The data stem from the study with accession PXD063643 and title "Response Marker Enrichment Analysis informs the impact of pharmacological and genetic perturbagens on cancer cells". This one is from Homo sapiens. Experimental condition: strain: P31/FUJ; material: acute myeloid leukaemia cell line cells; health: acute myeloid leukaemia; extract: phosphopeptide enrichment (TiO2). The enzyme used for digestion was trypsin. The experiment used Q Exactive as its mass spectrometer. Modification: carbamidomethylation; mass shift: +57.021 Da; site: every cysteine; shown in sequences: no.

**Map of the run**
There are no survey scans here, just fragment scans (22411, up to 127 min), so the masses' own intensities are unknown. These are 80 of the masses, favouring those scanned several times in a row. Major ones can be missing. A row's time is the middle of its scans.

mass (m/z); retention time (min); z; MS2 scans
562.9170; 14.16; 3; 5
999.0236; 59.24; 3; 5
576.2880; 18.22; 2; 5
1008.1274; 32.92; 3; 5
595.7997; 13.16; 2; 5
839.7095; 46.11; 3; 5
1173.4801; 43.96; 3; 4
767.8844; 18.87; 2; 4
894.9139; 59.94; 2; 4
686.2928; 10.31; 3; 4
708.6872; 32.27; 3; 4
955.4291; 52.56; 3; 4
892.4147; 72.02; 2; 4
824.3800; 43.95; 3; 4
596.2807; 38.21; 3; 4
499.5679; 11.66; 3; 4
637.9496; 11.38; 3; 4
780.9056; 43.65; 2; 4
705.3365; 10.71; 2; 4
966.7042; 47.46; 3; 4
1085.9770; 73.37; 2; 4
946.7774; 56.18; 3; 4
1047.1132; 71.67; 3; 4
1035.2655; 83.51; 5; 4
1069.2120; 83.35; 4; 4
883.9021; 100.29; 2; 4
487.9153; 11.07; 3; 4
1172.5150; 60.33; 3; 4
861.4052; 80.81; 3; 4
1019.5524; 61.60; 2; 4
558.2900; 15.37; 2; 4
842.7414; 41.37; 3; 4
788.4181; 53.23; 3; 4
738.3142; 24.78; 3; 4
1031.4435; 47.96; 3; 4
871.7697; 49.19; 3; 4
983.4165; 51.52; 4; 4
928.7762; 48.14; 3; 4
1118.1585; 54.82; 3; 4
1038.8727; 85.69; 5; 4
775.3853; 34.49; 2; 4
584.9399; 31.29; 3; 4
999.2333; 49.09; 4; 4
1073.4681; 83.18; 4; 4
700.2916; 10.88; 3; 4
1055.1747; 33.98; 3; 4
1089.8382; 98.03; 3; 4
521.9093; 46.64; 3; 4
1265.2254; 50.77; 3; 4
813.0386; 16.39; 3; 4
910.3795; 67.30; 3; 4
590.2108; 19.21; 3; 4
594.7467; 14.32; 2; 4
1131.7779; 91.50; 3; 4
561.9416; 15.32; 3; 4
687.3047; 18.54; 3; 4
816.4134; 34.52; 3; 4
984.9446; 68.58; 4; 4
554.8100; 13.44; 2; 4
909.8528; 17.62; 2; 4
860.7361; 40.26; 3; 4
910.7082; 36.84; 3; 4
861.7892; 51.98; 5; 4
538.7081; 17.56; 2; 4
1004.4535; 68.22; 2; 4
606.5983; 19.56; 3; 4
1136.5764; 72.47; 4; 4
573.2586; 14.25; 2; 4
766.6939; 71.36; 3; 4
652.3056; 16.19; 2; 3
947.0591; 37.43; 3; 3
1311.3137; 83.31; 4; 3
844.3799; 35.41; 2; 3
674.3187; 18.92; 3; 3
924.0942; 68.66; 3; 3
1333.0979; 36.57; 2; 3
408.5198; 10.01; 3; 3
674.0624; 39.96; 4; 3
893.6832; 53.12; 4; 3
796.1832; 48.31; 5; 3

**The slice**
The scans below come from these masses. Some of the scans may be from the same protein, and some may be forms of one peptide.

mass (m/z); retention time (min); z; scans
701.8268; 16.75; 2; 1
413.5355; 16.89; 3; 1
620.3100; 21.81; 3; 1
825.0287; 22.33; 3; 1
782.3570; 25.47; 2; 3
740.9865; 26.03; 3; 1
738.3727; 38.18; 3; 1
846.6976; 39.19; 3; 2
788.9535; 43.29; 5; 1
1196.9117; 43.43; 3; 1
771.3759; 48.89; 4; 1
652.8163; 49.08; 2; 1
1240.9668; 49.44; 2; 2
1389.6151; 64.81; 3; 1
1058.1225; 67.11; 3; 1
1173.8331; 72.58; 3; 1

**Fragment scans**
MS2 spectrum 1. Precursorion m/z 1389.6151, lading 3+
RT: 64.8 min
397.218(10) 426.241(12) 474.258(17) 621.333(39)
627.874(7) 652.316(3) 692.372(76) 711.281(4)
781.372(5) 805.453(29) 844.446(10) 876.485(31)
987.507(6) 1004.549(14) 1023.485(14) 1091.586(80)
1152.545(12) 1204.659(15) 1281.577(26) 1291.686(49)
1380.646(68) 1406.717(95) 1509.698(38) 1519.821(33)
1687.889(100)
Identified fragments: 474.258 y4; 621.333 y5; 692.372 y6; 805.453 y7; 876.485 y8; 1004.549 y9; 1091.586 y10; 1204.659 y11; 1291.686 y12; 1406.717 y13; 1519.821 y14; 1687.889 y16; 844.446 y16^2+; 426.241 b4; 781.372 b7; 1023.485 b9; 1152.545 b10; 1281.577 b11; 1380.646 b12; 1509.698 b13; 987.507 y9-NH3; 711.281 int(PEPEEE)
Match: KAPEPEEEIEEVEES[+79.9663]EDEGEDPALDSLSQAIAFQQAK
Reliability: 0.99
Not ruled out: none
Protein: Zinc finger CCHC-type and RNA-binding motif-containing protein 1 (ZCRB1, Q8TBF4)

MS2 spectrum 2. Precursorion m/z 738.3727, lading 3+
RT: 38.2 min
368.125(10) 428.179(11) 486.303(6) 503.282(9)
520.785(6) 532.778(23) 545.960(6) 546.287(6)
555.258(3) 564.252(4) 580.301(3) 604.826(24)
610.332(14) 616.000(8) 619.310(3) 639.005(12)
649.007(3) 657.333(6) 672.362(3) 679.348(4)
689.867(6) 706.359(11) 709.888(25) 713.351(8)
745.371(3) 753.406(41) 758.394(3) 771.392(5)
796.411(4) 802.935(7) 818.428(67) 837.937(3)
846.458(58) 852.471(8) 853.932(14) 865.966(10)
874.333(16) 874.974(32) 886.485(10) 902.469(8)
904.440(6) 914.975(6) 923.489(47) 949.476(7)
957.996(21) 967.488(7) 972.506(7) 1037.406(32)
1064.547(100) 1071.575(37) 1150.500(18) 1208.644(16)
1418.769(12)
Identified fragments: 503.282 y4; 886.485 y8; 1071.575 y10; 1208.644 y11; 604.826 y11^2+; 1418.769 y13; 709.888 y13^2+; 753.406 y14^2+; 802.935 y15^2+; 846.458 y16^2+; 874.974 y17^2+; 923.489 y18^2+; 616.000 y18^3+; 368.125 b3; 837.937 y16-NH3^2+; 865.966 y17-H2O^2+; 914.975 y18-NH3^2+; 957.996 y19-H3PO4^2+
Match: TVS[+79.9663]PGSVSPIHGQGQVVENLK
Reliability: 0.95
Not ruled out: none
Protein: Intersectin-2 (ITSN2, Q9NZM3)

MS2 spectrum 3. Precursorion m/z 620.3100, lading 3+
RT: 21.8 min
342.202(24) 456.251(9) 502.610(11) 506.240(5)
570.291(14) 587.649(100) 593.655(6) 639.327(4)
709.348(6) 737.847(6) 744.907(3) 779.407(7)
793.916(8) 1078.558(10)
Identified fragments: 456.251 y4; 342.202 y6^2+; 570.291 y10^2+; 502.610 y13^3+; 639.327 y11-H2O^2+; 744.907 y13-NH3^2+; 1078.558 b10-H3PO4; 793.916 b15-H3PO4^2+; 587.649 precursor-H3PO4^3+
Match: SVS[+79.9663]PLRPETEARPPSR
Reliability: 0.70
Not ruled out: S[+79.9663]VSPLRPETEARPPSR (0.20)
Localization is not certain.
Protein: Isoform 2 of Synaptopodin (SYNPO, Q8N3V7-2)

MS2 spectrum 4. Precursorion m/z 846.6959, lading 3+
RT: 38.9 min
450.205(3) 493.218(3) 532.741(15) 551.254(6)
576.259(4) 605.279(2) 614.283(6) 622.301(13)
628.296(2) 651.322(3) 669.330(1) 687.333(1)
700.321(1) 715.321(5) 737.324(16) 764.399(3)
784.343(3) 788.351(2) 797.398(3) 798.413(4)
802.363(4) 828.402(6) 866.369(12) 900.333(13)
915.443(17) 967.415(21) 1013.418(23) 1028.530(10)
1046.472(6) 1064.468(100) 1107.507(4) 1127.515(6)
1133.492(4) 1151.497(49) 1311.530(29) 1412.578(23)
Identified fragments: 551.254 y5; 622.301 y6; 737.324 y7; 866.369 y8; 967.415 y9; 1064.468 y10; 532.741 y10^2+; 1151.497 y11; 576.259 y11^2+; 1311.530 y12; 1412.578 y13; 900.333 b8; 1013.418 b9; 614.283 b11^2+; 1133.492 y11-H2O; 687.333 b7-H3PO4; 802.363 b8-H3PO4; 915.443 b9-H3PO4; 1028.530 b10-H3PO4
Match: SLSKS[+79.9663]DSDLLTCSPTEDATMGSR
Reliability: 0.35
Not ruled out: SLS[+79.9663]KSDSDLLTCSPTEDATMGSR (0.30); SLSKSDS[+79.9663]DLLTCSPTEDATMGSR (0.15); S[+79.9663]LSKSDSDLLTCSPTEDATMGSR (0.15)
Localization is not certain.
Protein: Ankyrin repeat and SAM domain-containing protein 1A (ANKS1A, Q92625)

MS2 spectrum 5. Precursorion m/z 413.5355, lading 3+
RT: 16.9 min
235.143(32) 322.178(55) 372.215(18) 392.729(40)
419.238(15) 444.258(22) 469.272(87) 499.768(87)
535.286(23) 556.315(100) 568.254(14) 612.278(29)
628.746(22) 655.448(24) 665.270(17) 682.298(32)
Identified fragments: 469.272 y4; 235.143 y4^2+; 444.258 y8^2+; 535.286 b6-H3PO4; 419.238 int(PALH)
Match: S[+79.9663]PSPALHPPQK
Reliability: 0.55
Not ruled out: SPS[+79.9663]PALHPPQK (0.30)
Localization is not certain.
Protein: 3'-5' RNA helicase YTHDC2 (YTHDC2, Q9H6S0)

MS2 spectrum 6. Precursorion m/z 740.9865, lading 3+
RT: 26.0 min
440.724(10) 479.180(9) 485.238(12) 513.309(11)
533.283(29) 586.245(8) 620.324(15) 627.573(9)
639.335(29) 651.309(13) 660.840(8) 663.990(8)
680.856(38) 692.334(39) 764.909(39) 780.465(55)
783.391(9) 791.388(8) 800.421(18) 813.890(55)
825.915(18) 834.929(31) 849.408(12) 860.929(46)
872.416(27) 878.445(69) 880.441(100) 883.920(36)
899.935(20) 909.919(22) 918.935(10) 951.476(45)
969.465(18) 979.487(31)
Identified fragments: 620.324 y6; 783.391 y7; 880.441 y8; 440.724 y8^2+; 951.476 y9; 639.335 y12^2+; 813.890 y15^2+; 849.408 y16^2+; 680.856 y13-H3PO4^2+; 764.909 y15-H3PO4^2+; 800.421 y16-H3PO4^2+; 883.920 y17-H3PO4^2+
Match: DGPSS[+79.9663]APAT[+79.9663]PTKAPYSPTTSK
Reliability: 0.75
Not ruled out: DGPS[+79.9663]SAPAT[+79.9663]PTKAPYSPTTSK (0.20)
Localization is not certain.
Protein: Deubiquitinating protein VCPIP1 (VCPIP1, Q96JH7)

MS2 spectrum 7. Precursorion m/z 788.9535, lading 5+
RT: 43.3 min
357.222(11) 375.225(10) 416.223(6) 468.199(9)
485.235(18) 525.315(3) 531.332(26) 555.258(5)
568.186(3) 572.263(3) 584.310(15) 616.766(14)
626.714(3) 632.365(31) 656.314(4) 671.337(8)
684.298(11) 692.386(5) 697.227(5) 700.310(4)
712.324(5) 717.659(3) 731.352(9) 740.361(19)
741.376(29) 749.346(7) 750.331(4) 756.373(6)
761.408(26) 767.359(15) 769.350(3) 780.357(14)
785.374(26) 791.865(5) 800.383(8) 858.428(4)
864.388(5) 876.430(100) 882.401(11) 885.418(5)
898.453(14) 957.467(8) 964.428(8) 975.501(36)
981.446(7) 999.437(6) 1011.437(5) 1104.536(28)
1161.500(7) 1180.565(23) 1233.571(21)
Identified fragments: 375.225 y3; 632.365 y6; 761.408 y7; 876.430 y8; 975.501 y9; 1104.536 y10; 1233.571 y11; 485.235 b5; 584.310 b6; 671.337 b7; 785.374 b8; 898.453 b9; 858.428 y8-H2O; 767.359 b8-H2O; 769.350 precursor-H3PO4^5+
Match: VQGEAVSNIQENTQTPTVQEES[+79.9663]EEEEVDETGVEVK
Reliability: 0.35
Not ruled out: VQGEAVSNIQENTQT[+79.9663]PTVQEESEEEEVDETGVEVK (0.30); VQGEAVSNIQENTQTPT[+79.9663]VQEESEEEEVDETGVEVK (0.20); VQGEAVSNIQENT[+79.9663]QTPTVQEESEEEEVDETGVEVK (0.05)
Localization is not certain.
Protein: Nascent polypeptide-associated complex subunit alpha (NACA, Q13765)

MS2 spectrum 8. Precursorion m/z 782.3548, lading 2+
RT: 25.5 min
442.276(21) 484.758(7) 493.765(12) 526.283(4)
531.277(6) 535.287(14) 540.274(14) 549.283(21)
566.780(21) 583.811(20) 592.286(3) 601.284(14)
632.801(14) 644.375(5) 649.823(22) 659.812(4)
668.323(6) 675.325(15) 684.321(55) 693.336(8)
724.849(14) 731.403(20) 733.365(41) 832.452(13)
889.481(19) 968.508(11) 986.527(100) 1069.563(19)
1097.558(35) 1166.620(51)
Identified fragments: no assignments
Match: unassigned

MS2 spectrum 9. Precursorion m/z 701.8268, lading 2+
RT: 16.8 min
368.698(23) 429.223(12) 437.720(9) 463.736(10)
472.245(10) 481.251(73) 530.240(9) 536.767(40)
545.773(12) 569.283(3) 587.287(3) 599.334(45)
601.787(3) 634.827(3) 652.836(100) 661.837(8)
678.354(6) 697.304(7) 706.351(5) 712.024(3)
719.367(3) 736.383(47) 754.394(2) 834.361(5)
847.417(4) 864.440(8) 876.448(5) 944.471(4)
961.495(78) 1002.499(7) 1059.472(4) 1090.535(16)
Identified fragments: 697.304 y6; 834.361 y7; 1059.472 y9; 530.240 y9^2+; 706.351 b6; 429.223 y4-H3PO4; 736.383 y7-H3PO4; 368.698 y7-H3PO4^2+; 864.440 y8-H3PO4; 961.495 y9-H3PO4; 481.251 y9-H3PO4^2+; 1090.535 y10-H3PO4; 545.773 y10-H3PO4^2+; 1002.499 b10-H3PO4; 678.354 a6; 652.836 precursor-H3PO4^2+
Match: LTEPQHGLGS[+79.9663]QR
Reliability: 0.99
Not ruled out: none
Protein: Stromal interaction molecule 1 (STIM1, Q13586)

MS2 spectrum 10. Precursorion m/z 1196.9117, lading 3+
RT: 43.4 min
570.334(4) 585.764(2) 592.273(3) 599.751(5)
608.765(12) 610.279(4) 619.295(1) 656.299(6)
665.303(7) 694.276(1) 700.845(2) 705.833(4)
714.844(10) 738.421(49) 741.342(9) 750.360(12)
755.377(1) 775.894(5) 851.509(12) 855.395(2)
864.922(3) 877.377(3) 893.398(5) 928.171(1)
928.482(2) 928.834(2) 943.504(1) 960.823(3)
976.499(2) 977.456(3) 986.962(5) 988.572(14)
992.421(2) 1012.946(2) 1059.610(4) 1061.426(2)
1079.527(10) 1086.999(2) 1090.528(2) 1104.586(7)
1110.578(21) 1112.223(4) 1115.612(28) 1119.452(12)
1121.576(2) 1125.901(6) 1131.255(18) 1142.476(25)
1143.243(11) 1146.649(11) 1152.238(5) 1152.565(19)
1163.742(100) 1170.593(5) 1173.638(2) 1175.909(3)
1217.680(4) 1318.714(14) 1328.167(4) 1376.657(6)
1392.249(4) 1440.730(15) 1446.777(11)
Identified fragments: 570.334 y6; 738.421 y8; 851.509 y9; 988.572 y10; 1059.610 y11; 1146.649 y12; 1217.680 y13; 1318.714 y14; 1446.777 y15; 1440.730 y27^2+; 928.482 y19-H2O^2+; 610.279 b6-H3PO4; 1012.946 b17-H2O^2+; 1376.657 b25-H3PO4^2+
Match: SS[+79.9663]PQLDPLRKS[+79.9663]PTM[+15.9949]EQAVQTASAHLPAPAAVGR as its M+1 isotope
Reliability: 0.45
Not ruled out: S[+79.9663]SPQLDPLRKS[+79.9663]PTM[+15.9949]EQAVQTASAHLPAPAAVGR as its M+1 isotope (0.30); SS[+79.9663]PQLDPLRKSPT[+79.9663]M[+15.9949]EQAVQTASAHLPAPAAVGR as its M+1 isotope (0.05); S[+79.9663]SPQLDPLRKSPT[+79.9663]M[+15.9949]EQAVQTASAHLPAPAAVGR as its M+1 isotope (0.05)
Localization is not certain.
Protein: Protein LSM14 homolog A (LSM14A, Q8ND56)

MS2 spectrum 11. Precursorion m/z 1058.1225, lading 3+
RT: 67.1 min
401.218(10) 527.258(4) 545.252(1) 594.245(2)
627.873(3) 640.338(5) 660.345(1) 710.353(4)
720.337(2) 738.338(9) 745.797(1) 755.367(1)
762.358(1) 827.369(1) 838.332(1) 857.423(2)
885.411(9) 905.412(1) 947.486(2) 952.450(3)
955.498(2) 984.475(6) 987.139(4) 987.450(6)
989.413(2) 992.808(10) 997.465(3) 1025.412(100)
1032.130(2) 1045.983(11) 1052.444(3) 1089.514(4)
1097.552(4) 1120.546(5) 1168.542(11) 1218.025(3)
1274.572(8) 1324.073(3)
Identified fragments: 401.218 y3; 738.338 b7; 885.411 b8; 984.475 b9; 1097.552 b10; 1218.025 b22^2+; 1274.572 b23^2+; 527.258 y5-H3PO4; 640.338 y6-H3PO4; 755.367 y7-H3PO4; 594.245 y10-H3PO4^2+; 745.797 y13-H3PO4^2+; 989.413 y18-H3PO4^2+; 720.337 b7-H2O; 1052.444 precursor-NH3^3+
Match: DSLLDGHFVLATLSDTDSHS[+79.9663]QDLGS[+79.9663]PER
Reliability: 0.65
Not ruled out: DSLLDGHFVLATLSDTDS[+79.9663]HSQDLGS[+79.9663]PER (0.10); DSLLDGHFVLATLSDT[+79.9663]DSHSQDLGS[+79.9663]PER (0.05)
Localization is not certain.
Protein: Cell cycle checkpoint control protein RAD9A (RAD9A, Q99638)

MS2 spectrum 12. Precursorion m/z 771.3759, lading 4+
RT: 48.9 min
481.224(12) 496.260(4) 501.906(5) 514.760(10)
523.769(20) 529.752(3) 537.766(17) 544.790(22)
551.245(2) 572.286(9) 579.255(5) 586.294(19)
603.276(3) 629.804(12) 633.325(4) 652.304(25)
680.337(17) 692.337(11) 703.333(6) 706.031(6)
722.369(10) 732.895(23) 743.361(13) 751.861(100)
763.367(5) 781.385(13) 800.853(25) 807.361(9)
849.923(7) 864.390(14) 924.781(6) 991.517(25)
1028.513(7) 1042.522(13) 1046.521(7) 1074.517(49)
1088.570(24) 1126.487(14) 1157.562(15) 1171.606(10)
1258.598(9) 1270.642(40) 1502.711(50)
Identified fragments: 781.385 y7; 991.517 y9; 496.260 y9^2+; 1088.570 y10; 544.790 y10^2+; 1258.598 b25^2+; 763.367 y7-H2O; 692.337 y13-H2O^2+
Match: ASS[+79.9663]PHQAGLGLSLTPSPESPPLPDVSAFSR
Reliability: 0.30
Not ruled out: AS[+79.9663]SPHQAGLGLSLTPSPESPPLPDVSAFSR (0.05); ASSPHQAGLGLSLTPSPES[+79.9663]PPLPDVSAFSR (0.05)
Localization is not certain.
Protein: Protein transport protein Sec16B (SEC16B, Q96JE7), if the peptide is right

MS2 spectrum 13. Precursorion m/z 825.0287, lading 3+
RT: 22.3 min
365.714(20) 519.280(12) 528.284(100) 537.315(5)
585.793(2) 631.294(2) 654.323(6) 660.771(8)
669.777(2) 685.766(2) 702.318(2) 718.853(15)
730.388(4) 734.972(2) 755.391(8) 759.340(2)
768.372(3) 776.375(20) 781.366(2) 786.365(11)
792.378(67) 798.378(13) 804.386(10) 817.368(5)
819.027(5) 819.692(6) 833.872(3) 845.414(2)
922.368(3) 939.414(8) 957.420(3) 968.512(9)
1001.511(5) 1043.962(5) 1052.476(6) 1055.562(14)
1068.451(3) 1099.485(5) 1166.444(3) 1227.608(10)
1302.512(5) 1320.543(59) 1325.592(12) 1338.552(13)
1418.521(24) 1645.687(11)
Identified fragments: 730.388 y6; 845.414 y7; 1055.562 y9; 528.284 y9^2+; 585.793 y10^2+; 654.323 y11^2+; 718.853 y12^2+; 776.375 y13^2+; 833.872 y14^2+; 922.368 b8; 1166.444 b10; 1418.521 b12; 519.280 y9-H2O^2+; 939.414 b9-H3PO4; 1068.451 b10-H3PO4; 1320.543 b12-H3PO4; 660.771 b12-H3PO4^2+; 1645.687 b15-H3PO4; 1052.476 b19-H3PO4^2+; 792.378 precursor-H3PO4^3+; 819.027 precursor-H2O^3+
Match: SLAPDRS[+79.9663]DDEHDPLDNTSRPR
Reliability: 0.80
Not ruled out: S[+79.9663]LAPDRSDDEHDPLDNTSRPR (0.10)
Localization is not certain.
Protein: Unconventional myosin-XVIIIa (MYO18A, Q92614)

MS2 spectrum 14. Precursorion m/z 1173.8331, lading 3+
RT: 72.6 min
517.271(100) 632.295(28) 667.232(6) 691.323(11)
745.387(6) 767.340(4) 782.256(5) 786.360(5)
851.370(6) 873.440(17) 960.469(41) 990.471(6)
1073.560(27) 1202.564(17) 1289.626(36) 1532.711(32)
Identified fragments: 517.271 y5; 632.295 y6; 745.387 y7; 873.440 y8; 960.469 y9; 1073.560 y10; 1289.626 y12; 1532.711 y14; 667.232 b6; 782.256 b7
Match: S[+79.9663]PSSDLDTDAEGDDFELLDQSELSQLDPASSR
Reliability: 0.55
Not ruled out: SPSS[+79.9663]DLDTDAEGDDFELLDQSELSQLDPASSR (0.15); SPS[+79.9663]SDLDTDAEGDDFELLDQSELSQLDPASSR (0.15)
Localization is not certain.
Protein: Reticulophagy regulator 3 (RETREG3, Q86VR2)

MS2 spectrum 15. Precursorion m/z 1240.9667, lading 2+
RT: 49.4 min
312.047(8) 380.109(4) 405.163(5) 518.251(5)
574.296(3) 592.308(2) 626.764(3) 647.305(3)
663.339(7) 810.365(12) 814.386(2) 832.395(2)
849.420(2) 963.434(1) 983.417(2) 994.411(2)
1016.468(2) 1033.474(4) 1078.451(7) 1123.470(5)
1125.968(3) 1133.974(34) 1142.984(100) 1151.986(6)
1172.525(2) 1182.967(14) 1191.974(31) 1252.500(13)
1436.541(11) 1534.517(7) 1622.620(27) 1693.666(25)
Identified fragments: 518.251 y4; 647.305 y5; 810.365 y6; 592.308 b5; 663.339 b6; 849.420 b7; 994.411 y8-H3PO4; 1123.470 y9-H3PO4; 1252.500 y10-H3PO4; 626.764 y10-H3PO4^2+; 1534.517 y12-H3PO4; 574.296 b5-H2O; 832.395 b7-NH3; 1033.474 b9-H3PO4; 1191.974 precursor-H3PO4^2+
Match: KNTFTAWS[+79.9663]DEES[+79.9663]DYEIDDR
Reliability: 0.99
Not ruled out: none
Protein: La-related protein 1 (LARP1, Q6PKG0)

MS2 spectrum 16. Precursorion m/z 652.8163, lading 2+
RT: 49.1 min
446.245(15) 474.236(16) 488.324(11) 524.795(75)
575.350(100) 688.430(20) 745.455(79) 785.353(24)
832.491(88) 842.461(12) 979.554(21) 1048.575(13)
Identified fragments: 488.324 y4; 575.350 y5; 688.430 y6; 745.455 y7; 832.491 y8; 979.554 y9; 1048.575 y10-H3PO4; 524.795 y10-H3PO4^2+
Match: ASS[+79.9663]FSGISVLTR
Reliability: 0.90
Not ruled out: AS[+79.9663]SFSGISVLTR (0.05)
Localization is not certain.
Protein: R3H domain-containing protein 1 (R3HDM1, Q15032)

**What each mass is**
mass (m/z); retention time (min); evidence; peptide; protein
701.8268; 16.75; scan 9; LTEPQHGLGS[+79.9663]QR; STIM1
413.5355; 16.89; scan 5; S[+79.9663]PSPALHPPQK (site uncertain); YTHDC2
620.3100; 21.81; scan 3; SVS[+79.9663]PLRPETEARPPSR (site uncertain); SYNPO
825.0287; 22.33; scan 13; SLAPDRS[+79.9663]DDEHDPLDNTSRPR (site uncertain); MYO18A
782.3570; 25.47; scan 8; unassigned; -
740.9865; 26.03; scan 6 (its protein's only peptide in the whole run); DGPSS[+79.9663]APAT[+79.9663]PTKAPYSPTTSK (site uncertain); VCPIP1 (rests on one peptide)
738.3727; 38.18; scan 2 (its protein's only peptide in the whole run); TVS[+79.9663]PGSVSPIHGQGQVVENLK; ITSN2 (rests on one peptide)
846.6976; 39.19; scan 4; SLSKS[+79.9663]DSDLLTCSPTEDATMGSR (site uncertain); ANKS1A
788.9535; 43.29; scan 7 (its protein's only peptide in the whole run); VQGEAVSNIQENTQTPTVQEES[+79.9663]EEEEVDETGVEVK (site uncertain); NACA (rests on one peptide)
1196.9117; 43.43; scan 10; SS[+79.9663]PQLDPLRKS[+79.9663]PTM[+15.9949]EQAVQTASAHLPAPAAVGR as its M+1 isotope (site uncertain); LSM14A
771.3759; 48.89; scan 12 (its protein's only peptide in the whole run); ASS[+79.9663]PHQAGLGLSLTPSPESPPLPDVSAFSR (only a guess); SEC16B, if the peptide is right (rests on one peptide)
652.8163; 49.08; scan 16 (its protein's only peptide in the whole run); ASS[+79.9663]FSGISVLTR (site uncertain); R3HDM1 (rests on one peptide)
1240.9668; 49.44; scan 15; KNTFTAWS[+79.9663]DEES[+79.9663]DYEIDDR; LARP1
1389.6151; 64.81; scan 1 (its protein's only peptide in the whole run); KAPEPEEEIEEVEES[+79.9663]EDEGEDPALDSLSQAIAFQQAK; ZCRB1 (rests on one peptide)
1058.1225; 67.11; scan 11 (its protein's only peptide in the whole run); DSLLDGHFVLATLSDTDSHS[+79.9663]QDLGS[+79.9663]PER (site uncertain); RAD9A (rests on one peptide)
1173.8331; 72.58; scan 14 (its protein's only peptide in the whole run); S[+79.9663]PSSDLDTDAEGDDFELLDQSELSQLDPASSR (site uncertain); RETREG3 (rests on one peptide)